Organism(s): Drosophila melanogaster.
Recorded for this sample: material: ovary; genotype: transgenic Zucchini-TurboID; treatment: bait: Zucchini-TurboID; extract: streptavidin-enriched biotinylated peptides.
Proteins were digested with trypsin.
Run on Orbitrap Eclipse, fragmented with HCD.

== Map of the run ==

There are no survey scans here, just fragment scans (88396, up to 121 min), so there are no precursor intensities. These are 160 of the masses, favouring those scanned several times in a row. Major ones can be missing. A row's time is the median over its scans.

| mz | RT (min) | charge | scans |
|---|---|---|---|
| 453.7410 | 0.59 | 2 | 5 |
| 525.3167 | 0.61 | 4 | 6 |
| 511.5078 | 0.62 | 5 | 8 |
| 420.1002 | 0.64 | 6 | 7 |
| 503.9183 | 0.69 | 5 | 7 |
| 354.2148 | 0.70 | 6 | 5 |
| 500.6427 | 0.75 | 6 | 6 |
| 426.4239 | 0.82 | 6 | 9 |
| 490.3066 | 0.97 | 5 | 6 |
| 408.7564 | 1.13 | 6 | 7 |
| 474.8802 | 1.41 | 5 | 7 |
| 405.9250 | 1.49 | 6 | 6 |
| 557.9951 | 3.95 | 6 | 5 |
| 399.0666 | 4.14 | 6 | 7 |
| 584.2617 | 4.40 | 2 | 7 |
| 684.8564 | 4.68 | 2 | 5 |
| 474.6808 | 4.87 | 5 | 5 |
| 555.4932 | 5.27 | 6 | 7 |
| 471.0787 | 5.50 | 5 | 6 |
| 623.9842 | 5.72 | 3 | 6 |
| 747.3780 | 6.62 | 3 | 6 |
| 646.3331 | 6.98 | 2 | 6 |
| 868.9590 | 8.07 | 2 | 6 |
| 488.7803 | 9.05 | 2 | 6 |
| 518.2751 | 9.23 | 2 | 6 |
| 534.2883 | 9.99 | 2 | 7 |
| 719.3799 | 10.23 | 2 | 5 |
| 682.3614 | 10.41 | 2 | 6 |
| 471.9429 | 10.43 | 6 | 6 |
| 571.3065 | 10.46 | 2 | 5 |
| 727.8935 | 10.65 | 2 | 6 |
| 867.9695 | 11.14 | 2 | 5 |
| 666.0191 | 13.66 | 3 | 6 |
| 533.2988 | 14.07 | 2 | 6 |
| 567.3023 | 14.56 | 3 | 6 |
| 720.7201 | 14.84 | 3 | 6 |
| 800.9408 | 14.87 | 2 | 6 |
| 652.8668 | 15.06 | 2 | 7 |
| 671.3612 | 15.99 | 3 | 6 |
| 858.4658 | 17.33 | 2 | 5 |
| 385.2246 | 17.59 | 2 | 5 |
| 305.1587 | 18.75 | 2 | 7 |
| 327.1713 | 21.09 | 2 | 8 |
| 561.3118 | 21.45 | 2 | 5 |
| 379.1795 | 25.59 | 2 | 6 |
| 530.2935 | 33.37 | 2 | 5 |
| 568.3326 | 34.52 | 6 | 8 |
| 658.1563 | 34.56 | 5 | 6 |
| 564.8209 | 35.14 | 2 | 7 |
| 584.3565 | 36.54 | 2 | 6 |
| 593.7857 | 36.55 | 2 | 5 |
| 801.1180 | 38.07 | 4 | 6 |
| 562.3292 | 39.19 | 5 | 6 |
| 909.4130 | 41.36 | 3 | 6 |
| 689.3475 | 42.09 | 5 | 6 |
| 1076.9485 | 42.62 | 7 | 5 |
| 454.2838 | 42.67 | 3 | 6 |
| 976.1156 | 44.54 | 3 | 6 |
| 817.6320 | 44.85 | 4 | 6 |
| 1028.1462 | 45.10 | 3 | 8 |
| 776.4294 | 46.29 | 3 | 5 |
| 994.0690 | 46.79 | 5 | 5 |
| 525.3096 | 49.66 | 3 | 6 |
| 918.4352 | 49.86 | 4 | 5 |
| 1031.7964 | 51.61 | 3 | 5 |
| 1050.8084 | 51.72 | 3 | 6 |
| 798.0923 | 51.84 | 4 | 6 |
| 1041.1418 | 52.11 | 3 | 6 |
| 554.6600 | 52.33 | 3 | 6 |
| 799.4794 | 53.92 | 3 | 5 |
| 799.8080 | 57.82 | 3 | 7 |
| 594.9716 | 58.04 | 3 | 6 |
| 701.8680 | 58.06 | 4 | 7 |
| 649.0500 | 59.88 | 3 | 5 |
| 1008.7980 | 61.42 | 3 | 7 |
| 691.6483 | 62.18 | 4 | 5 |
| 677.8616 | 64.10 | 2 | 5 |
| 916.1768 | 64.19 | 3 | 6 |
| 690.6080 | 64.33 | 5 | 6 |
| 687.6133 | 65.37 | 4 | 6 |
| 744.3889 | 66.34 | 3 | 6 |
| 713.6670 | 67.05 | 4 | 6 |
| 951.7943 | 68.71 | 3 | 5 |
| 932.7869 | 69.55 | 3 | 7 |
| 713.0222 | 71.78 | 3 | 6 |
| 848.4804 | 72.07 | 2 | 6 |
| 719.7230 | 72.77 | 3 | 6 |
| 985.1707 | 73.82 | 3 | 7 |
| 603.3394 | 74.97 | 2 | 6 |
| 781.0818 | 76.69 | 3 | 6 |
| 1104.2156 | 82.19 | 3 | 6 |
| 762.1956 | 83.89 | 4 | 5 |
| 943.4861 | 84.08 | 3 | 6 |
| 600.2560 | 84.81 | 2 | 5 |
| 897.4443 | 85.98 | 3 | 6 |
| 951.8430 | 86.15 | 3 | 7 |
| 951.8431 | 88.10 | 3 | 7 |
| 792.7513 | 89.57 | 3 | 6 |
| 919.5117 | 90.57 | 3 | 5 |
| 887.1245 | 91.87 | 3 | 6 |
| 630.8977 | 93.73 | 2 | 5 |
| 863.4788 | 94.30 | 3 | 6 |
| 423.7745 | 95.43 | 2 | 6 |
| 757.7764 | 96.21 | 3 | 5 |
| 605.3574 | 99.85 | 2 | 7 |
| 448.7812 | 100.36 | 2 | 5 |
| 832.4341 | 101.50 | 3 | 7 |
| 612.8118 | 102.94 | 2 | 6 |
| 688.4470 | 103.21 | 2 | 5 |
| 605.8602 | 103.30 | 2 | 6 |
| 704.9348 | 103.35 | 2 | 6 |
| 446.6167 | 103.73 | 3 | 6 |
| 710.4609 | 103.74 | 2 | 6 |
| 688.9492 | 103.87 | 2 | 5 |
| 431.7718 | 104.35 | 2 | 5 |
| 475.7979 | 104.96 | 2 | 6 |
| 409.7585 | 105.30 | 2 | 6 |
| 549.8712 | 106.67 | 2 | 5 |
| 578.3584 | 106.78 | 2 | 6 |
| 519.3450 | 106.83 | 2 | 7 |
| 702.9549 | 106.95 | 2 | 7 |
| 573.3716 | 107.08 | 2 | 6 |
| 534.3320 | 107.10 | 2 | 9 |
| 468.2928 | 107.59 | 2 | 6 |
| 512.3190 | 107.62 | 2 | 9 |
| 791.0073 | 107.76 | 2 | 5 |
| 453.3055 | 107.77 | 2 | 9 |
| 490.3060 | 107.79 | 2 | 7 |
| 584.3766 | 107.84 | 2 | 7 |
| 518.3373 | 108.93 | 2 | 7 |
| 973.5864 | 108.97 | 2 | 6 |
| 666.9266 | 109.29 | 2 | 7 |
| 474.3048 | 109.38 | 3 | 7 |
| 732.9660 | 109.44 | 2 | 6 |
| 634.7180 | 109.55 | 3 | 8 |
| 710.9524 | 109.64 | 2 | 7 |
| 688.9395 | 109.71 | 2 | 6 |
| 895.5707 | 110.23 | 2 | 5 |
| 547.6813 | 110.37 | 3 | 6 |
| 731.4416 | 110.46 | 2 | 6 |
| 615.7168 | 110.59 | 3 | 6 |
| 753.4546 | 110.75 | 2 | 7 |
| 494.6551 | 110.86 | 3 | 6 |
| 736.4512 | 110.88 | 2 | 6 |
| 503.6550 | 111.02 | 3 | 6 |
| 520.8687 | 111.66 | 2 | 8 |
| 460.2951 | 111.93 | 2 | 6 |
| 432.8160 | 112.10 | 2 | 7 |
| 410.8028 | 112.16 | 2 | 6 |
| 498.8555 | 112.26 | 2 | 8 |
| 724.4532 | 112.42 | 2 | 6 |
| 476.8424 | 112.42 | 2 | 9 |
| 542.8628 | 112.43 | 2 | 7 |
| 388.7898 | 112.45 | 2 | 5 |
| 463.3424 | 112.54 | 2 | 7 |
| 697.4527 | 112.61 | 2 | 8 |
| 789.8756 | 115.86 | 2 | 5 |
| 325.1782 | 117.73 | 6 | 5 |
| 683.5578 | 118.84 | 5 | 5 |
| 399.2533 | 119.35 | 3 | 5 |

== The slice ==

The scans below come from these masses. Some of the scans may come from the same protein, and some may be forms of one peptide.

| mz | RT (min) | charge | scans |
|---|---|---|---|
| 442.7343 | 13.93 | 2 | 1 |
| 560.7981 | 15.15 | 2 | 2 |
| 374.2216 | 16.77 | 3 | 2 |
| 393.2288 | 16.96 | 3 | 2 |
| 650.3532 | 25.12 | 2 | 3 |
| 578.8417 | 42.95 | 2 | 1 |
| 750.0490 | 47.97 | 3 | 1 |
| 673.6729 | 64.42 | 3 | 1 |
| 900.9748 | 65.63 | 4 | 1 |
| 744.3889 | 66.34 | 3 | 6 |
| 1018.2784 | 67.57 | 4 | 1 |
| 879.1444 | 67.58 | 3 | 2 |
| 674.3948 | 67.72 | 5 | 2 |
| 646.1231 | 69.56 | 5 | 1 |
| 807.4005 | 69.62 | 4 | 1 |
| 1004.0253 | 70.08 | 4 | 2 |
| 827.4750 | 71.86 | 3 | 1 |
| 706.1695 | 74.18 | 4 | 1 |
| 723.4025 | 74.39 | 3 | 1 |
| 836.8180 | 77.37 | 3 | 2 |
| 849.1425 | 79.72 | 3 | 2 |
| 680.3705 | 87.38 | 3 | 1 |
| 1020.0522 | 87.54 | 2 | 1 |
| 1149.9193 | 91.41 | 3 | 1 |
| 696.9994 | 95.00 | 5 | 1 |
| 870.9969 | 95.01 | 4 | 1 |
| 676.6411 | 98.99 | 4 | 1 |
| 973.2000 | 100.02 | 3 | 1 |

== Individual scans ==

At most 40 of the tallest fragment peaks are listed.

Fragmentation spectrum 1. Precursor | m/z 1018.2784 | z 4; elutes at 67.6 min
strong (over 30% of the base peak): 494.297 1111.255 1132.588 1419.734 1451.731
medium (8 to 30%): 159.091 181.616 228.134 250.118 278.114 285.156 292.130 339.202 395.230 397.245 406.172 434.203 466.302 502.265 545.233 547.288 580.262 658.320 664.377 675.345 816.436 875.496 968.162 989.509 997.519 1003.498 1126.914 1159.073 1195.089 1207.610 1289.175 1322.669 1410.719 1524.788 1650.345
Proposed sequence: VGINYQPPTVVPGGDLAKVQRAVC[Carbamidomethyl]M[Oxidation]LSNTTAIAEAWAR
ID confidence: tentative
From: Tubulin alpha-3 chain (alphaTub84D, P06605) (or a close relative), if the peptide is right
Assignments:
y7+: 816.436
y27++: 1451.731
y27+++: 968.162
b5+: 547.288
b6+: 675.345
y27-CH4SO++: 1419.734
b6-NH3+: 658.320
internal GIN: 285.156
internal PPTV: 395.230
internal PTVV: 397.245
internal NYQ: 406.172
internal PPTVV: 494.297
imm(W): 159.091

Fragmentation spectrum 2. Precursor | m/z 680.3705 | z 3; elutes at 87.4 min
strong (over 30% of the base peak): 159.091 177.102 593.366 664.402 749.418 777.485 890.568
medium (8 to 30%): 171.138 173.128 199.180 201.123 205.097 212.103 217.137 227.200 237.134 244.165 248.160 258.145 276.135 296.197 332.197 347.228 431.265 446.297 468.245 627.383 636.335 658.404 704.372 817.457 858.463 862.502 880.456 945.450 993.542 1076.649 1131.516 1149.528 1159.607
Proposed sequence: GFAGSLAGTSNWLLAFVVTK
ID confidence: confident
From: HL01062p (nebu, Q9VU17)
Assignments:
y2+: 248.160
y3+: 347.228
y4+: 446.297
y5+: 593.366
y6+: 664.402
y7+: 777.485
y8+: 890.568
y9+: 1076.649
b2+: 205.097
b3+: 276.135
b12+: 1149.528
b12-H2O+: 1131.516
a2+: 177.102
internal SL-CO: 173.128
internal SL: 201.123
internal GSL: 258.145
internal LAF: 332.197
internal LAFV: 431.265
imm(W): 159.091

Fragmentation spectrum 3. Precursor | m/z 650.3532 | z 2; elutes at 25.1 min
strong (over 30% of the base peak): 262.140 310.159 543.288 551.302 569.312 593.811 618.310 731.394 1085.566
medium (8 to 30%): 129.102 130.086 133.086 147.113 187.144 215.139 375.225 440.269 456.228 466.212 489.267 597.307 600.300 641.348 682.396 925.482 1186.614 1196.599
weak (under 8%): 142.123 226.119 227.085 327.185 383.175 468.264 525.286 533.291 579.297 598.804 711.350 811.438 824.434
Proposed sequence: LTK[Biotin]IENLDK
ID confidence: fairly confident
From: Dynein axonemal assembly factor 1 homolog (sds22, Q9U3W5)
Assignments:
y1+: 147.113
y2+: 262.140
y3+: 375.225
y4+: 489.267
y5+: 618.310
y6+: 731.394
y7+: 1085.566
y7++: 543.288
y8+: 1186.614
y8++: 593.811
b2+: 215.139
b3+: 569.312
b4+: 682.396
b5+: 811.438
b6+: 925.482
y1-H2O+: 129.102
y1-NH3+: 130.086
y5-H2O+: 600.300
b3-H2O+: 551.302
a2+: 187.144
parent-H2O++: 641.348
internal K[Biotin]I-CO: 440.269
internal TK[Biotin]: 456.228
internal K[Biotin]I: 468.264
internal K[Biotin]IE-H2O: 579.297
internal K[Biotin]IE: 597.307
internal K[Biotin]IEN: 711.350

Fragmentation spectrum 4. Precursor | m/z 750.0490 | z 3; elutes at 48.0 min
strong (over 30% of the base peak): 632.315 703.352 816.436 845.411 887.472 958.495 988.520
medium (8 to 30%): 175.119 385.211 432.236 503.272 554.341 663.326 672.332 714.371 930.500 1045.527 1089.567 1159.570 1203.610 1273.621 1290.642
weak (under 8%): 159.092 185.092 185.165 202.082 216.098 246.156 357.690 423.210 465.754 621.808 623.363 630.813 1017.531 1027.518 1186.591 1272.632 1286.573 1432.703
Proposed sequence: VQRAVC[Carbamidomethyl]MLSNTTAIAEAWAR
ID confidence: confident
From: Tubulin alpha-3 chain (alphaTub84D, P06605) (or a close relative)
Assignments:
y1+: 175.119
y2+: 246.156
y3+: 432.236
y4+: 503.272
y5+: 632.315
y6+: 703.352
y7+: 816.436
y8+: 887.472
y9+: 988.520
y10+: 1089.567
y11+: 1203.610
y12+: 1290.642
b5+: 554.341
b6+: 714.371
b6++: 357.690
b7+: 845.411
b7++: 423.210
b8+: 958.495
b9+: 1045.527
b10+: 1159.570
b11++: 630.813
b13+: 1432.703
y11-NH3+: 1186.591
y12-H2O+: 1272.632
y12-NH3+: 1273.621
b9-H2O+: 1027.518
b11-H2O++: 621.808
b12-H2O++: 672.332
a8+: 930.500
a9+: 1017.531
internal SN: 202.082
internal NT: 216.098
internal AIAE: 385.211
imm(W): 159.092

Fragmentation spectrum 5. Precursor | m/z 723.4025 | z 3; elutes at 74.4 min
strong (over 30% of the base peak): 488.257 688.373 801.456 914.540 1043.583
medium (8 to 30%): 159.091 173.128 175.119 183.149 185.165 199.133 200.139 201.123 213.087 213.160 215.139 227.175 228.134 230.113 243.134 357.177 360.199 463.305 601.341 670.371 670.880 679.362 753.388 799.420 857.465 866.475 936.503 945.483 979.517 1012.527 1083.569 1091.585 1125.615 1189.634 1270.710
Proposed sequence: IENLDTLVNLEILSLQANR
ID confidence: confident
From: Dynein axonemal assembly factor 1 homolog (sds22, Q9U3W5)
Assignments:
y1+: 175.119
y3+: 360.199
y4+: 488.257
y5+: 601.341
y6+: 688.373
y7+: 801.456
y8+: 914.540
y9+: 1043.583
y11+: 1270.710
b2+: 243.134
b3+: 357.177
b7+: 799.420
b9+: 1012.527
b10+: 1125.615
a2+: 215.139
internal LS-CO: 173.128
internal LV-CO: 185.165
internal NL-CO: 200.139
internal LS: 201.123
internal LV: 213.160
internal IL: 227.175
internal NL: 228.134

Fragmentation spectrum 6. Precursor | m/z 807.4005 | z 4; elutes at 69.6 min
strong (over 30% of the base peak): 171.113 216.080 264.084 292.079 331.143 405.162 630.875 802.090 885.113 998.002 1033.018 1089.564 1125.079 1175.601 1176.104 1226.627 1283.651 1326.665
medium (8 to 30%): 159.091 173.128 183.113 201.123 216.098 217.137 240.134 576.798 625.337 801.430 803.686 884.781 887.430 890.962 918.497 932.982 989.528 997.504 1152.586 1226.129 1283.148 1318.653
Proposed sequence: AVC[Carbamidomethyl]MLSNTTAIAEAWARLDHKFDLMYAK
ID confidence: confident
From: Tubulin alpha-3 chain (alphaTub84D, P06605) (or a close relative)
Assignments:
y5+: 625.337
y7+: 887.430
y9+: 1152.586
y9++: 576.798
y15++: 932.982
y16++: 997.504
y17++: 1033.018
y18++: 1089.564
y19++: 1125.079
y20++: 1175.601
y21++: 1226.129
y22++: 1283.148
y23++: 1326.665
y23+++: 884.781
b2+: 171.113
b3+: 331.143
y2-NH3+: 201.123
internal NT: 216.098
internal C[Carbamidomethyl]M-CO: 264.084
internal C[Carbamidomethyl]M: 292.079
internal C[Carbamidomethyl]ML: 405.162
imm(W): 159.091
y23+++ isotope: 885.113
y16++ isotope: 998.002
y20++ isotope: 1176.104
y21++ isotope: 1226.627
y22++ isotope: 1283.651

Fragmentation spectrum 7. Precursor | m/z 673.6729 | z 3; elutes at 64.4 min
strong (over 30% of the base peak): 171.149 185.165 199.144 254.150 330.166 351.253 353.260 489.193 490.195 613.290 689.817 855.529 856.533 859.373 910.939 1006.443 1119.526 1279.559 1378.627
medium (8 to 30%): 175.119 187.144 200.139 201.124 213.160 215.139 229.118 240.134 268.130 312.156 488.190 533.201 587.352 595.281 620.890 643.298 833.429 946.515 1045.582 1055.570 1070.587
Proposed sequence: VVLDTIVC[Carbamidomethyl]LFSEHC[Carbamidomethyl]AQK
ID confidence: fairly confident
From: Phenylalanine--tRNA ligase beta subunit (beta-PheRS, Q9VCA5)
Assignments:
y5+: 643.298
y7+: 859.373
y8+: 1006.443
y9+: 1119.526
y10+: 1279.559
y11+: 1378.627
y11++: 689.817
y15++: 910.939
b2+: 199.144
a2+: 171.149
internal LDT-H2O: 312.156
internal LDT: 330.166

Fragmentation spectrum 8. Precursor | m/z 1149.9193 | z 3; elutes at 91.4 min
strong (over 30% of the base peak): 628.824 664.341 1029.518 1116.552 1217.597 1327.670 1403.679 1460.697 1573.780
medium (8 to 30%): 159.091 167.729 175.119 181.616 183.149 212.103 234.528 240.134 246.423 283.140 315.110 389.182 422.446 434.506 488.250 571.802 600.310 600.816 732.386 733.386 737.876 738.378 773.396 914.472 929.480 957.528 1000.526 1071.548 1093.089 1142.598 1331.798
Proposed sequence: WPQYVAALAAAGGAFAAGTVLGWTSPAETEIVDR picked at isotope +1
ID confidence: leaning
Lower-ranked matches: PWQYVAALAAAGGAFAAGTVLGWTSPAETEIVDR picked at isotope +1 (doubtful)
Two adjacent residues could be the other way round.
From: HL01062p (nebu, Q9VU17), if the peptide is right
Assignments (first sequence):
y1+: 175.119
y6+: 732.386
y9+: 1029.518
y10+: 1116.552
y11+: 1217.597
y12+: 1403.679
y13+: 1460.697
y14+: 1573.780
b8+: 929.480
b9+: 1000.526
b10+: 1071.548
b11+: 1142.598
b14+: 1327.670
internal PQY: 389.182
internal PQYV: 488.250
imm(W): 159.091
y6+ isotope: 733.386

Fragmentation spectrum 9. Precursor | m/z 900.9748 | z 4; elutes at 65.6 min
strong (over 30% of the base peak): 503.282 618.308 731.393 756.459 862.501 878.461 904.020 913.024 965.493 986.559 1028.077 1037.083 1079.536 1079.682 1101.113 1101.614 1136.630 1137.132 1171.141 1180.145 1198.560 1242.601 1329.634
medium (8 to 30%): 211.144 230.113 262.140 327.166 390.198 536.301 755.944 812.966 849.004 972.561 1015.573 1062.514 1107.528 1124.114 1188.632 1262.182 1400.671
Proposed sequence: TAQIRPYAVAAVLRNVTFTQASYNSFIDLQDK
ID confidence: confident
From: Phenylalanine--tRNA ligase beta subunit (beta-PheRS, Q9VCA5)
Assignments:
y2+: 262.140
y3+: 390.198
y4+: 503.282
y5+: 618.308
y6+: 731.393
y7+: 878.461
y8+: 965.493
y9+: 1079.536
y10+: 1242.601
y11+: 1329.634
y12+: 1400.671
b10++: 536.301
b14++: 755.944
b15++: 812.966
b16++: 862.501
b17++: 913.024
b18++: 986.559
b19++: 1037.083
b20++: 1101.113
b21++: 1136.630
b22++: 1180.145
y9-NH3+: 1062.514
b17-H2O++: 904.020
b19-H2O++: 1028.077
b22-H2O++: 1171.141
internal TQ: 230.113
b20++ isotope: 1101.614
b21++ isotope: 1137.132

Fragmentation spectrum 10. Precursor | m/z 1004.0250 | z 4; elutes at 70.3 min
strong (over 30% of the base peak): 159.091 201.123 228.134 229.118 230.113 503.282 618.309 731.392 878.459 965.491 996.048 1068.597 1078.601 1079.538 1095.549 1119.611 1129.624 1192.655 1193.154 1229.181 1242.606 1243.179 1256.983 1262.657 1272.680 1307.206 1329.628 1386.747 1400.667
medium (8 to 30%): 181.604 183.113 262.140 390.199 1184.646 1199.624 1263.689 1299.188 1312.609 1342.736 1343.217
Compared with scan 9, the neutral mass is about 412.20 Da heavier. The peaks in common include scan 9's y5+, y6+, y7+, y8+, y9+, y10+, y11+ and y12+. Shifted by that mass, divided by the ion's charge: scan 9's b16++ to 1068.597 (b20++ here), b18++ to 1192.655 (b22++ here), b19++ to 1243.179 (b23++ here), b20++ to 1307.206 (b24++ here), b21++ to 1342.736 (b25++ here).
Proposed sequence: IDPSTAQIRPYAVAAVLRNVTFTQASYNSFIDLQDK
ID confidence: fairly confident
From: Phenylalanine--tRNA ligase beta subunit (beta-PheRS, Q9VCA5)
Assignments:
y2+: 262.140
y3+: 390.199
y4+: 503.282
y5+: 618.309
y6+: 731.392
y7+: 878.459
y8+: 965.491
y9+: 1079.538
y10+: 1242.606
y11+: 1329.628
y12+: 1400.667
b2+: 229.118
b20++: 1068.597
b22++: 1192.655
b23++: 1243.179
b24++: 1307.206
b25++: 1342.736
y11-NH3+: 1312.609
a2+: 201.123
internal TQ: 230.113
b22++ isotope: 1193.154

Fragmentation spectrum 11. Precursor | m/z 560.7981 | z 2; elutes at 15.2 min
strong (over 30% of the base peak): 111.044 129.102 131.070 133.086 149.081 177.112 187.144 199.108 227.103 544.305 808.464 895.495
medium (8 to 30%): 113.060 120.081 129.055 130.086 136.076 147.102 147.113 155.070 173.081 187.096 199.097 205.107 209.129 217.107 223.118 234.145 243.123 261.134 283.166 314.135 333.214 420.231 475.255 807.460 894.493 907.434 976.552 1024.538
Proposed sequence: PESPTYLVSK
ID confidence: confident
From: HL01062p (nebu, Q9VU17)
Assignments:
y1+: 147.113
y2+: 234.145
y3+: 333.214
y7+: 807.460
y8+: 894.493
b2+: 227.103
b3+: 314.135
y1-H2O+: 129.102
y1-NH3+: 130.086
a2+: 199.108
internal PTYL: 475.255
imm(Y): 136.076

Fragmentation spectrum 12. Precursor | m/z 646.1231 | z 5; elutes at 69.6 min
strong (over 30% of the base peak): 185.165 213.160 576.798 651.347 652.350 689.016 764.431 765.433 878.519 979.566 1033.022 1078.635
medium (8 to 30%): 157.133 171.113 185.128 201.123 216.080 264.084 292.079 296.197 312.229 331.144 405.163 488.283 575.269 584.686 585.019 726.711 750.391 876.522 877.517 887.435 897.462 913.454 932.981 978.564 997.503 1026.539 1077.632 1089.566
Same neutral mass as scan 6, in a different charge state and at about the same time. The peaks in common include that scan's b2+, b3+, y7+, y9++, y15++, y16++, y17++ and y18++.
Proposed sequence: AVC[Carbamidomethyl]MLSNTTAIAEAWARLDHKFDLMYAK
ID confidence: fairly confident
From: Tubulin alpha-3 chain (alphaTub84D, P06605) (or a close relative)
Assignments:
y7+: 887.435
y9++: 576.798
y14++: 897.462
y15++: 932.981
y16++: 997.503
y17++: 1033.022
y17+++: 689.016
y18++: 1089.566
y18+++: 726.711
y19+++: 750.391
b2+: 171.113
b3+: 331.144
b5+: 575.269
y2-NH3+: 201.123
internal C[Carbamidomethyl]ML: 405.163

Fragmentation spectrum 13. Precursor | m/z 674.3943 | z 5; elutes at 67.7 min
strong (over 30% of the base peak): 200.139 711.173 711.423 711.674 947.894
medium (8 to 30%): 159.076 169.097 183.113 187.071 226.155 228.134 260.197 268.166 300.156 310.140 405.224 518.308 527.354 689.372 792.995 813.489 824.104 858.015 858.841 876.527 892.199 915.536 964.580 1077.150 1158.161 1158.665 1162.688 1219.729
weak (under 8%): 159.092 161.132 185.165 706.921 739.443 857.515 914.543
Proposed sequence: NIDALPAVHIGNPKTLEFQVVRTTLLPGLLK
ID confidence: fairly confident
From: Phenylalanine--tRNA ligase beta subunit (beta-PheRS, Q9VCA5)
Assignments:
y2+: 260.197
y5+: 527.354
y14++: 792.995
y15++: 857.515
y17++: 964.580
y19++: 1077.150
y21++: 1162.688
y23+++: 858.841
y25+++: 915.536
y26+++: 947.894
b2+: 228.134
a2+: 200.139
internal DA-CO: 159.076
internal PA: 169.097
internal DA: 187.071
internal PK: 226.155
internal PAV: 268.166
internal IDA: 300.156
internal PAVH: 405.224
internal PAVHI: 518.308
y15++ isotope: 858.015

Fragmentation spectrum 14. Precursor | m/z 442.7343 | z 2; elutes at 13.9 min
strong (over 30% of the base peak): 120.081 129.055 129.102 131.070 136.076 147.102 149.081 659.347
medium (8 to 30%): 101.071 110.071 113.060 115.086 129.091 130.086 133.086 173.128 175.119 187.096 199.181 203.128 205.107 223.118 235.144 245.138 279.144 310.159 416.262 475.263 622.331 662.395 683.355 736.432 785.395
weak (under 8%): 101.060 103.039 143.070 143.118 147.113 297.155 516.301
Proposed sequence: VYFVSNR
ID confidence: leaning
From: Dynein axonemal assembly factor 1 homolog (sds22, Q9U3W5), if the peptide is right
Assignments:
y1+: 175.119
y4+: 475.263
y5+: 622.331
y6+: 785.395
a2+: 235.144
imm(F): 120.081
imm(Y): 136.076

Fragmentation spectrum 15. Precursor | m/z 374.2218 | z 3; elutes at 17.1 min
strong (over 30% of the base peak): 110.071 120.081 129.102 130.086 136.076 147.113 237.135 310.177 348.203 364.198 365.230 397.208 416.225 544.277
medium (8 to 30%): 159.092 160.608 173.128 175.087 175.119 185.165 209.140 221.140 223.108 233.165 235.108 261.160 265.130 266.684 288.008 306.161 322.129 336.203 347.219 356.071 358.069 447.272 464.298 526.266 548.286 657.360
Proposed sequence: KVHVIFSYK
ID confidence: confident
From: Calreticulin (Calr, P29413)
Assignments:
y1+: 147.113
y2+: 310.177
y3+: 397.208
y4+: 544.277
y5+: 657.360
b3+: 365.230
b4+: 464.298
y1-H2O+: 129.102
y1-NH3+: 130.086
y4-H2O+: 526.266
b3-H2O+: 347.219
b3-NH3+: 348.203
b4-NH3+: 447.272
internal VH-CO: 209.140
internal IF-CO: 233.165
internal FS: 235.108
internal VH: 237.135
internal IF: 261.160
internal VHV: 336.203
imm(H): 110.071
imm(F): 120.081
imm(Y): 136.076

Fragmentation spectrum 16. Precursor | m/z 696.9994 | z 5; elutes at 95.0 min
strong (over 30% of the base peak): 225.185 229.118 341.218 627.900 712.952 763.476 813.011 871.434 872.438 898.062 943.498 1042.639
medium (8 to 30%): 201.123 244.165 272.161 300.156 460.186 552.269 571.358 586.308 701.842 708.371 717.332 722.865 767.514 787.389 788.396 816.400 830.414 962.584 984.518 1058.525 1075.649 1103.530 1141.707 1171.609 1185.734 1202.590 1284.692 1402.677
Proposed sequence: IDIPANRYDLLC[Carbamidomethyl]LEGLVTGLLVFQGKLKPPK
ID confidence: confident
From: Phenylalanine--tRNA ligase beta subunit (beta-PheRS, Q9VCA5)
Assignments:
y2+: 244.165
y3+: 341.218
y7+: 767.514
y9+: 1042.639
y10+: 1141.707
y10++: 571.358
y11++: 627.900
y13++: 712.952
y14++: 763.476
y15++: 813.011
y17++: 898.062
y18++: 962.584
b2+: 229.118
b8+: 943.498
b9+: 1058.525
b10+: 1171.609
b10++: 586.308
b11+: 1284.692
b12++: 722.865
b15++: 872.438
a2+: 201.123
internal TGL: 272.161
internal LEG: 300.156
internal C[Carbamidomethyl]LEG: 460.186
internal PANRYD: 717.332

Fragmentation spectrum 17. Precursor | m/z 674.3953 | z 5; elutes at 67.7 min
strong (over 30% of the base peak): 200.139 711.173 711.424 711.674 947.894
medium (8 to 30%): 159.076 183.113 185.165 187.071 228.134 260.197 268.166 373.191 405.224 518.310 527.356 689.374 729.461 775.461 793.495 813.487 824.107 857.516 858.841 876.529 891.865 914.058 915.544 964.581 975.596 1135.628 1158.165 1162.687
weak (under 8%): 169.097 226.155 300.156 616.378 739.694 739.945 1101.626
Same precursor as scan 13 and at about the same time. Recurring here: scan 13's y2+, y5+, y15++, y17++, y21++, y23+++, y25+++ and y26+++.
Proposed sequence: NIDALPAVHIGNPKTLEFQVVRTTLLPGLLK
ID confidence: fairly confident
From: Phenylalanine--tRNA ligase beta subunit (beta-PheRS, Q9VCA5)
Assignments:
y2+: 260.197
y5+: 527.356
y15++: 857.516
y16++: 914.058
y17++: 964.581
y21++: 1162.687
y21+++: 775.461
y23+++: 858.841
y24+++: 891.865
y25+++: 915.544
y26+++: 947.894
b2+: 228.134
a2+: 200.139
internal DA-CO: 159.076
internal PA: 169.097
internal DA: 187.071
internal PK: 226.155
internal PAV: 268.166
internal IDA: 300.156
internal PAVH: 405.224
internal PAVHI: 518.310

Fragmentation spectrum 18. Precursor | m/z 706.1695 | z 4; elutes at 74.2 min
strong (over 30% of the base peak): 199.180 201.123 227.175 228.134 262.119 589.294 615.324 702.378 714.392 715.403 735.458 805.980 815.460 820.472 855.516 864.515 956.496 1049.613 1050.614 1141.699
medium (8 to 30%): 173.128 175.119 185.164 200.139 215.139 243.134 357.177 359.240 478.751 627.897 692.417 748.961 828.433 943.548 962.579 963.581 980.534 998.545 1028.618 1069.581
Proposed sequence: IAKIENLDTLVNLEILSLQANRIVK picked at isotope +1
ID confidence: fairly confident
From: Dynein axonemal assembly factor 1 homolog (sds22, Q9U3W5)
Assignments:
y9+: 1028.618
y10+: 1141.699
y11++: 627.897
y12++: 692.417
y13++: 748.961
y14++: 805.980
y15++: 855.516
y17++: 962.579
b9+: 998.545
b9-H2O+: 980.534
internal IEN: 357.177

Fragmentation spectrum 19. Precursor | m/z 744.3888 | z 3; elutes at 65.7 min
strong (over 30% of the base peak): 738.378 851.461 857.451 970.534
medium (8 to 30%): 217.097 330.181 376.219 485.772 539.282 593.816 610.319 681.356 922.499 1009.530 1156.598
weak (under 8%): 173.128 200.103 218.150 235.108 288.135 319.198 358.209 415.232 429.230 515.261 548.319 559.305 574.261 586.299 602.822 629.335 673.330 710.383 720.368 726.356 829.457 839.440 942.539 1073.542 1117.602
Proposed sequence: unknown

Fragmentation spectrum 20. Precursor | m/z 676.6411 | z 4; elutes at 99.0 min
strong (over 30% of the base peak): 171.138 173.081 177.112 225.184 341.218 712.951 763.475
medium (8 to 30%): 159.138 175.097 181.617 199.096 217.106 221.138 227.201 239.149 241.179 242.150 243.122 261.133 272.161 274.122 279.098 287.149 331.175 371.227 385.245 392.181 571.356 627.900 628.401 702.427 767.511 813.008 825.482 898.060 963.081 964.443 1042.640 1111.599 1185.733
Proposed sequence: YDLLC[Carbamidomethyl]LEGLVTGLLVFQGKLKPPK picked at isotope +2
ID confidence: confident
From: Phenylalanine--tRNA ligase beta subunit (beta-PheRS, Q9VCA5)
Assignments:
y3+: 341.218
y7+: 767.511
y9+: 1042.640
y10++: 571.356
y11++: 627.900
y13++: 712.951
y14++: 763.475
y15++: 813.008
y17++: 898.060
b2+: 279.098
b3+: 392.181
b8+: 964.443
internal TGL: 272.161
internal GLVT: 371.227
internal TGLL: 385.245
y11++ isotope: 628.401

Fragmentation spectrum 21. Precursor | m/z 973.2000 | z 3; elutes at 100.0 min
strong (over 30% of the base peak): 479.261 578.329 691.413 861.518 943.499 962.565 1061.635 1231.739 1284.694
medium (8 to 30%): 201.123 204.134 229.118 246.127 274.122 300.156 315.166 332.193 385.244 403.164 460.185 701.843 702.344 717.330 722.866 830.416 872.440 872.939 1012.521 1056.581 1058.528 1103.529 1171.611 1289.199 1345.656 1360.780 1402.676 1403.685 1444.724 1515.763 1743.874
Compared with scan 16, the neutral mass is about 563.38 Da lighter. The peaks in common include scan 16's b2+, b8+, b9+, b10+, b11+, b12++ and b15++. Moved by the same mass: that scan's y7+ to 204.134 (y2+ here), y9+ to 479.261 (y4+ here), y10+ to 578.329 (y5+ here).
Proposed sequence: IDIPANRYDLLC[Carbamidomethyl]LEGLVTGLLVFQGK
ID confidence: confident
From: Phenylalanine--tRNA ligase beta subunit (beta-PheRS, Q9VCA5)
Assignments:
y2+: 204.134
y3+: 332.193
y4+: 479.261
y5+: 578.329
y6+: 691.413
y8+: 861.518
y9+: 962.565
y10+: 1061.635
y12+: 1231.739
y13+: 1360.780
b2+: 229.118
b8+: 943.499
b9+: 1058.528
b10+: 1171.611
b11+: 1284.694
b12+: 1444.724
b12++: 722.866
b15+: 1743.874
b15++: 872.440
y3-NH3+: 315.166
a2+: 201.123
internal LC[Carbamidomethyl]-CO: 246.127
internal LC[Carbamidomethyl]: 274.122
internal LEG: 300.156
internal TGLL: 385.244
internal C[Carbamidomethyl]LE: 403.164
internal C[Carbamidomethyl]LEG: 460.185
internal PANRYD: 717.330
b15++ isotope: 872.939

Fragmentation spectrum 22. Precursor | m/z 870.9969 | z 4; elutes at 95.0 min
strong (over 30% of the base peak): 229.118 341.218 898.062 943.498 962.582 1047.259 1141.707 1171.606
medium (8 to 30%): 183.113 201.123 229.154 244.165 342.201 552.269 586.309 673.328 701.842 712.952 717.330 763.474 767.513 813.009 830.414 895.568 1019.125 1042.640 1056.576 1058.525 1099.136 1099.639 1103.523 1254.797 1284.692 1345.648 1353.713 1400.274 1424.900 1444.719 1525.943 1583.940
Same neutral mass as scan 16, at another charge and at about the same time. Shared peaks include scan 16's y7+, y9+, y10+, y13++, y14++, y15++, y17++ and y18++.
Proposed sequence: IDIPANRYDLLC[Carbamidomethyl]LEGLVTGLLVFQGKLKPPK
ID confidence: confident
From: Phenylalanine--tRNA ligase beta subunit (beta-PheRS, Q9VCA5)
Assignments:
y2+: 244.165
y3+: 341.218
y7+: 767.513
y8+: 895.568
y9+: 1042.640
y10+: 1141.707
y11+: 1254.797
y13+: 1424.900
y13++: 712.952
y14+: 1525.943
y14++: 763.474
y15++: 813.009
y17++: 898.062
y18++: 962.582
y19++: 1019.125
y20++: 1099.136
y28+++: 1047.259
b2+: 229.118
b3+: 342.201
b8+: 943.498
b9+: 1058.525
b10+: 1171.606
b10++: 586.309
b11+: 1284.692
b12+: 1444.719
a2+: 201.123
internal PANRYD: 717.330
y20++ isotope: 1099.639

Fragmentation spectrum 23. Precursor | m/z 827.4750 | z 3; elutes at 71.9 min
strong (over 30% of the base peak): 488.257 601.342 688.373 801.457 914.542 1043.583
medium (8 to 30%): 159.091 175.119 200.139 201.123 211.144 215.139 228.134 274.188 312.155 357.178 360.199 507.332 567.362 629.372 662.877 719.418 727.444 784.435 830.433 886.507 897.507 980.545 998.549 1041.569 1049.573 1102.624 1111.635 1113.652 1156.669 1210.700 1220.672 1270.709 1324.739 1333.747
Against scan 5, this peptide measures about 312.22 Da heavier. Recurring here: that scan's y3+, y4+, y5+, y6+, y7+, y8+, y9+ and y11+. Moved by the same mass: that scan's b7+ to 1111.635 (b10+ here), b9+ to 1324.739 (b12+ here).
Proposed sequence: IAKIENLDTLVNLEILSLQANR
ID confidence: confident
From: Dynein axonemal assembly factor 1 homolog (sds22, Q9U3W5)
Assignments:
y1+: 175.119
y3+: 360.199
y4+: 488.257
y5+: 601.342
y6+: 688.373
y7+: 801.457
y8+: 914.542
y9+: 1043.583
y10+: 1156.669
y11+: 1270.709
b8+: 897.507
b9+: 998.549
b10+: 1111.635
b11+: 1210.700
b12+: 1324.739
b12++: 662.877
b13++: 719.418
y7-NH3+: 784.435
b9-H2O+: 980.545
internal AK: 200.139
internal LS: 201.123
internal TL: 215.139
internal NL: 228.134
internal IEN: 357.178

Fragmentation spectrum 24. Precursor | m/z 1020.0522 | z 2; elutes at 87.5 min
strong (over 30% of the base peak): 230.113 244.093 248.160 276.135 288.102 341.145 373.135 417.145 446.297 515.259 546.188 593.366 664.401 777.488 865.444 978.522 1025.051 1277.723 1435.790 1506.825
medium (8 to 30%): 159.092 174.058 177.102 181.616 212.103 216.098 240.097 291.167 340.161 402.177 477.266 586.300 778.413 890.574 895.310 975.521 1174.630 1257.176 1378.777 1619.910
Same neutral mass as scan 2, in a different charge state and at about the same time. The peaks in common include that scan's b3+, y2+, y4+, y5+, y6+, y7+ and y8+.
Proposed sequence: GFAGSLAGTSNWLLAFVVTK
ID confidence: confident
From: HL01062p (nebu, Q9VU17)
Assignments:
y2+: 248.160
y4+: 446.297
y5+: 593.366
y6+: 664.401
y7+: 777.488
y8+: 890.574
y11+: 1277.723
y12+: 1378.777
y13+: 1435.790
y14+: 1506.825
y15+: 1619.910
b3+: 276.135
b5-H2O+: 402.177
b6-H2O+: 515.259
b7-H2O+: 586.300
a2+: 177.102
internal AGT-H2O: 212.103
internal AGS: 216.098
internal AGT: 230.113
imm(W): 159.092

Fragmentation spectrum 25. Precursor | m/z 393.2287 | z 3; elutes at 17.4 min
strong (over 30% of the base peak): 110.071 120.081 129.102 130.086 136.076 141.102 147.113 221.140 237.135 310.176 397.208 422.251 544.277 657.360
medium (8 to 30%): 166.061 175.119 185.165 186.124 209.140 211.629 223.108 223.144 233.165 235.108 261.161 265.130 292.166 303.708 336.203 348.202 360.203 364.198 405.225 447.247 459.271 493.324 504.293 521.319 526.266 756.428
Against scan 15, the neutral mass is about 57.02 Da heavier. Recurring here: scan 15's y1+, y2+, y3+, y4+ and y5+. Shifted by that mass: scan 15's b3+ to 422.251, b4+ to 521.319.
Proposed sequence: [Carbamidomethyl]-KVHVIFSYK
ID confidence: leaning
Lower-ranked matches: K[Carbamidomethyl]VHVIFSYK (doubtful)
Localization is not certain.
From: Calreticulin (Calr, P29413)
Assignments (first sequence):
y1+: 147.113
y2+: 310.176
y3+: 397.208
y4+: 544.277
y5+: 657.360
y6+: 756.428
y7++: 447.247
b1+: 186.124
b3+: 422.251
b3++: 211.629
b4+: 521.319
b4++: 261.161
y1-H2O+: 129.102
y1-NH3+: 130.086
y2-H2O+: 292.166
y4-H2O+: 526.266
b3-NH3+: 405.225
b4-NH3+: 504.293
a4+: 493.324
internal VH-CO: 209.140
internal FS: 235.108
internal VH: 237.135
internal VHV: 336.203
imm(H): 110.071
imm(F): 120.081
imm(Y): 136.076

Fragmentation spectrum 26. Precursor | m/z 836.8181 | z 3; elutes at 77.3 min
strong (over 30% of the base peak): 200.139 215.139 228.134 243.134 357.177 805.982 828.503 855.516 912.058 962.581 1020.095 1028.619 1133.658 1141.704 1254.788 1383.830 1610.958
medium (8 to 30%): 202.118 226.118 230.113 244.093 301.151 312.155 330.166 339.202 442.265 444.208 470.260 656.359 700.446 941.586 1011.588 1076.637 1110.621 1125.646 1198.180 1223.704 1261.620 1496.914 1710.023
Against scan 5, the neutral mass is about 340.25 Da heavier. Shared peaks include that scan's b2+ and b3+. Shifted by that mass: that scan's y3+ to 700.446 (y6+ here), y4+ to 828.503 (y7+ here), y5+ to 941.586 (y8+ here), y6+ to 1028.619 (y9+ here), y7+ to 1141.704 (y10+ here).
Proposed sequence: IENLDTLVNLEILSLQANRIVK
ID confidence: confident
From: Dynein axonemal assembly factor 1 homolog (sds22, Q9U3W5)
Assignments:
y6+: 700.446
y7+: 828.503
y8+: 941.586
y9+: 1028.619
y10+: 1141.704
y11+: 1254.788
y12+: 1383.830
y13+: 1496.914
y14+: 1610.958
y14++: 805.982
y15+: 1710.023
y15++: 855.516
y16++: 912.058
y17++: 962.581
y18++: 1020.095
y19++: 1076.637
y20++: 1133.658
y21++: 1198.180
b2+: 243.134
b3+: 357.177
b4+: 470.260
y9-NH3+: 1011.588
a2+: 215.139
a4+: 442.265
internal NL-CO: 200.139
internal NL: 228.134
internal EN: 244.093
internal LDT-H2O: 312.155
internal LDT: 330.166
internal NLDT: 444.208

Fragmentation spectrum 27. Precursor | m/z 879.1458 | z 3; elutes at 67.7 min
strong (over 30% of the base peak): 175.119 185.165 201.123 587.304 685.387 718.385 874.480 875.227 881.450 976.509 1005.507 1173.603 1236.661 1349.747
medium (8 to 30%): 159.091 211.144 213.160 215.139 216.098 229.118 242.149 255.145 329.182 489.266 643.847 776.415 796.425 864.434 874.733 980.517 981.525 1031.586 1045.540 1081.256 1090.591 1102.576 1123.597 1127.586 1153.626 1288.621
Proposed sequence: VREGQFVSAAQILFLYQPVGVDAK
ID confidence: fairly confident
From: RNA polymerase II subunit A C-terminal domain phosphatase (Fcp1, Q8MQY2)
Assignments:
y5+: 489.266
y7+: 685.387
y9+: 976.509
y11+: 1236.661
y12+: 1349.747
b10+: 1045.540
b11+: 1173.603
b11++: 587.304
b12++: 643.847
y2-NH3+: 201.123
y8-NH3+: 796.425
internal VSAA: 329.182

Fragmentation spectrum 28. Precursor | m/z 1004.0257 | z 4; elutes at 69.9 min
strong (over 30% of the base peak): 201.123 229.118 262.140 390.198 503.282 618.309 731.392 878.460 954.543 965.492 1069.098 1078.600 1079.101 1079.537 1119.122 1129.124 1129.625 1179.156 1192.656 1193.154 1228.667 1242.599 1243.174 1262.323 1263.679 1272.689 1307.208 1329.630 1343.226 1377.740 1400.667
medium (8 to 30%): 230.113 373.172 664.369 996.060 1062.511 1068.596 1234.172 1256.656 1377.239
Same precursor as scan 10 and at about the same time. The peaks in common include scan 10's y5+, y6+, y7+, y8+, y9+, y10+, y11+ and y12+.
Proposed sequence: IDPSTAQIRPYAVAAVLRNVTFTQASYNSFIDLQDK
ID confidence: fairly confident
From: Phenylalanine--tRNA ligase beta subunit (beta-PheRS, Q9VCA5)
Assignments:
y2+: 262.140
y3+: 390.198
y4+: 503.282
y5+: 618.309
y6+: 731.392
y7+: 878.460
y8+: 965.492
y9+: 1079.537
y10+: 1242.599
y11+: 1329.630
y12+: 1400.667
y34+++: 1262.323
b2+: 229.118
b20++: 1068.596
b21++: 1119.122
b22++: 1192.656
b23++: 1243.174
b24++: 1307.208
y3-NH3+: 373.172
y9-NH3+: 1062.511
b23-H2O++: 1234.172
b26-H2O++: 1377.239
b26-NH3++: 1377.740
a2+: 201.123
internal TQ: 230.113
b20++ isotope: 1069.098
b22++ isotope: 1193.154

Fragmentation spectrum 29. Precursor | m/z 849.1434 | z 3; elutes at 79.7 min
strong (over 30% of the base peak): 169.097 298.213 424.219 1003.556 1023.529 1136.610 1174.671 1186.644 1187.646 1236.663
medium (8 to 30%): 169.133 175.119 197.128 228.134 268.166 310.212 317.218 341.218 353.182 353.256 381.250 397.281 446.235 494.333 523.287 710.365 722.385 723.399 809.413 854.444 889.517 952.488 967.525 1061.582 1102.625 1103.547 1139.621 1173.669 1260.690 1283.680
Proposed sequence: APVLLVVEHAQQSAVNTLNMIVAK
ID confidence: fairly confident
From: ATP-dependent chromatin assembly factor large subunit (Acf, Q9V9T4)
Assignments:
y3+: 317.218
y8+: 889.517
y9+: 1003.556
y10+: 1102.625
y11+: 1173.669
y12+: 1260.690
y21++: 1139.621
b2+: 169.097
b3+: 268.166
b4+: 381.250
b5+: 494.333
y16-NH3++: 854.444
a4+: 353.256
internal PVL: 310.212

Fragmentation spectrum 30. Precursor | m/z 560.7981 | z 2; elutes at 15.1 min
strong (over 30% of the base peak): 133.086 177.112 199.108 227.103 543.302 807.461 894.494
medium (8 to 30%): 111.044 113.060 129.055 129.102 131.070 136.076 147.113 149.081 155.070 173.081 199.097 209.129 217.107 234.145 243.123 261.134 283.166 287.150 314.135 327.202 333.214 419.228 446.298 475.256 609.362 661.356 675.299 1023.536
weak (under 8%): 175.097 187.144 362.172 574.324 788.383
The same precursor as scan 11 and at about the same time. The peaks in common include scan 11's b2+, b3+, y1+, y2+, y3+, y7+ and y8+.
Proposed sequence: PESPTYLVSK
ID confidence: confident
From: HL01062p (nebu, Q9VU17)
Assignments:
y1+: 147.113
y2+: 234.145
y3+: 333.214
y4+: 446.298
y5+: 609.362
y7+: 807.461
y8+: 894.494
y9+: 1023.536
b2+: 227.103
b3+: 314.135
b6+: 675.299
b7+: 788.383
y1-H2O+: 129.102
a2+: 199.108
internal PTY: 362.172
internal PTYL: 475.256
internal PTYLV: 574.324
internal PTYLVS: 661.356
imm(Y): 136.076

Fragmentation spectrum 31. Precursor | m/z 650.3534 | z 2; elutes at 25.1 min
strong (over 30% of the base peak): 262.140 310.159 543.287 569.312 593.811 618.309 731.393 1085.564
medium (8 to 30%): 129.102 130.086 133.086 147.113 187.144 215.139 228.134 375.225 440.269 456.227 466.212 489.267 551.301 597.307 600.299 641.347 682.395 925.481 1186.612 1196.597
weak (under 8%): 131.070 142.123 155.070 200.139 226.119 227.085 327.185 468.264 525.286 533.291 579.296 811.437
The same precursor as scan 3 and at about the same time. Shared peaks include scan 3's y3+, y4+, y5+, y6+, y7+, y7++, y8+ and y8++.
Proposed sequence: LTK[Biotin]IENLDK
ID confidence: fairly confident
From: Dynein axonemal assembly factor 1 homolog (sds22, Q9U3W5)
Assignments:
y1+: 147.113
y2+: 262.140
y3+: 375.225
y4+: 489.267
y5+: 618.309
y6+: 731.393
y7+: 1085.564
y7++: 543.287
y8+: 1186.612
y8++: 593.811
b2+: 215.139
b3+: 569.312
b4+: 682.395
b5+: 811.437
b6+: 925.481
y1-H2O+: 129.102
y1-NH3+: 130.086
y5-H2O+: 600.299
b3-H2O+: 551.301
a2+: 187.144
parent-H2O++: 641.347
internal NL-CO: 200.139
internal NL: 228.134
internal K[Biotin]I-CO: 440.269
internal TK[Biotin]: 456.227
internal K[Biotin]I: 468.264
internal K[Biotin]IE-H2O: 579.296
internal K[Biotin]IE: 597.307

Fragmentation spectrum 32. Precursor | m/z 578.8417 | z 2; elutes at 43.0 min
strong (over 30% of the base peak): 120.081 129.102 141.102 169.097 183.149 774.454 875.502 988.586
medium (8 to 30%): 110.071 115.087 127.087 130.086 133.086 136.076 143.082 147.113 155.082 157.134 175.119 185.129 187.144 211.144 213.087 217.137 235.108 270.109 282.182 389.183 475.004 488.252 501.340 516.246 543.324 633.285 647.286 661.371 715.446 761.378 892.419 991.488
Proposed sequence: APITLC[Carbamidomethyl]IQLK
ID confidence: confident
From: Ubiquitin carboxyl-terminal hydrolase 36 (scny, Q9VRP5)
Assignments:
y1+: 147.113
y4+: 501.340
y5+: 661.371
y6+: 774.454
y7+: 875.502
y8+: 988.586
y9++: 543.324
b2+: 169.097
b3+: 282.182
y1-H2O+: 129.102
y1-NH3+: 130.086
a2+: 141.102
internal ITLC[Carbamidomethyl]: 488.252
Probable second peptide in the scan: GPDFVMLAADTTHARSIIVMKEDQNK (5+, m/z 578.29): b2+ 155.082, b3+ 270.109, b5+ 516.246, y5+ 633.285, b6+ 647.286, y6+ 761.378, y7+ 892.419, y8+ 991.488

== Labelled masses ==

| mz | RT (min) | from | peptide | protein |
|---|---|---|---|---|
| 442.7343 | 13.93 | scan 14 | VYFVSNR (uncertain) | sds22, if the peptide is right |
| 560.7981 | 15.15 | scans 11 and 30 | PESPTYLVSK | nebu |
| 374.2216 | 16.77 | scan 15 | KVHVIFSYK | Calr |
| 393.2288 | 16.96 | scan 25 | [Carbamidomethyl]-KVHVIFSYK (site uncertain) | Calr |
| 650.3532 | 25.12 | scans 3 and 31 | LTK[Biotin]IENLDK | sds22 |
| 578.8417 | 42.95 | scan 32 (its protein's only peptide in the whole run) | APITLC[Carbamidomethyl]IQLK | scny (rests on one peptide) |
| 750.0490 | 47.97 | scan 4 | VQRAVC[Carbamidomethyl]MLSNTTAIAEAWAR | alphaTub84D (or a close relative) |
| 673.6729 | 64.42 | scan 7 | VVLDTIVC[Carbamidomethyl]LFSEHC[Carbamidomethyl]AQK | beta-PheRS |
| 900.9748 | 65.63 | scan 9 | TAQIRPYAVAAVLRNVTFTQASYNSFIDLQDK | beta-PheRS |
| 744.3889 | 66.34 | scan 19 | no label | - |
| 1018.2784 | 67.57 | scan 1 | VGINYQPPTVVPGGDLAKVQRAVC[Carbamidomethyl]M[Oxidation]LSNTTAIAEAWAR (uncertain) | alphaTub84D (or a close relative), if the peptide is right |
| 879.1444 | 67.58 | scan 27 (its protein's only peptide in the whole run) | VREGQFVSAAQILFLYQPVGVDAK | Fcp1 (rests on one peptide) |
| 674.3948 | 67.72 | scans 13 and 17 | NIDALPAVHIGNPKTLEFQVVRTTLLPGLLK | beta-PheRS |
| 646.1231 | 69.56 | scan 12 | AVC[Carbamidomethyl]MLSNTTAIAEAWARLDHKFDLMYAK | alphaTub84D (or a close relative) |
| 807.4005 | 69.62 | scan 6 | AVC[Carbamidomethyl]MLSNTTAIAEAWARLDHKFDLMYAK | alphaTub84D (or a close relative) |
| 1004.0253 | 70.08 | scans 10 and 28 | IDPSTAQIRPYAVAAVLRNVTFTQASYNSFIDLQDK | beta-PheRS |
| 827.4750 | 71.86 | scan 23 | IAKIENLDTLVNLEILSLQANR | sds22 |
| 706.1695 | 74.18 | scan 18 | IAKIENLDTLVNLEILSLQANRIVK picked at isotope +1 | sds22 |
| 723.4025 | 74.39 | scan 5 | IENLDTLVNLEILSLQANR | sds22 |
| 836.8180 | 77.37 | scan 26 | IENLDTLVNLEILSLQANRIVK | sds22 |
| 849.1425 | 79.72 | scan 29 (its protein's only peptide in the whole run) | APVLLVVEHAQQSAVNTLNMIVAK | Acf (rests on one peptide) |
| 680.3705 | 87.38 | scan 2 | GFAGSLAGTSNWLLAFVVTK | nebu |
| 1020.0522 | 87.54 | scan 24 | GFAGSLAGTSNWLLAFVVTK | nebu |
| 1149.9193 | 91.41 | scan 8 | WPQYVAALAAAGGAFAAGTVLGWTSPAETEIVDR picked at isotope +1 (uncertain) | nebu, if the peptide is right |
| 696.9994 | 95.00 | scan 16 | IDIPANRYDLLC[Carbamidomethyl]LEGLVTGLLVFQGKLKPPK | beta-PheRS |
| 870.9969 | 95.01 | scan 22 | IDIPANRYDLLC[Carbamidomethyl]LEGLVTGLLVFQGKLKPPK | beta-PheRS |
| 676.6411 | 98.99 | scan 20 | YDLLC[Carbamidomethyl]LEGLVTGLLVFQGKLKPPK picked at isotope +2 | beta-PheRS |
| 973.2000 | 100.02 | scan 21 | IDIPANRYDLLC[Carbamidomethyl]LEGLVTGLLVFQGK | beta-PheRS |

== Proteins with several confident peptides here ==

- Scans 2, 11, 24 and 30: 2 peptides of HL01062p (nebu, Q9VU17). These scans cover residues 261-270 and 458-477 of its 539 residues. Scan 8 may belong here too.
- Scans 3, 5, 18, 23, 26 and 31: 5 peptides of Dynein axonemal assembly factor 1 homolog (sds22, Q9U3W5). These scans cover residues 117-125 and 183-207 of its 326 residues. Scan 14 may belong here too.
- Scans 4, 6 and 12: 2 peptides of Tubulin alpha-3 chain (alphaTub84D, P06605). These scans cover residues 371-401 of its 450 residues. Each could also come from a close relative. Scan 1 may belong here too.
- Scans 7, 9, 10, 13, 16, 17, 20, 21, 22 and 28: 7 peptides of Phenylalanine--tRNA ligase beta subunit (beta-PheRS, Q9VCA5). These scans cover residues 66-96, 110-145, 265-281 and 428-458 of its 589 residues.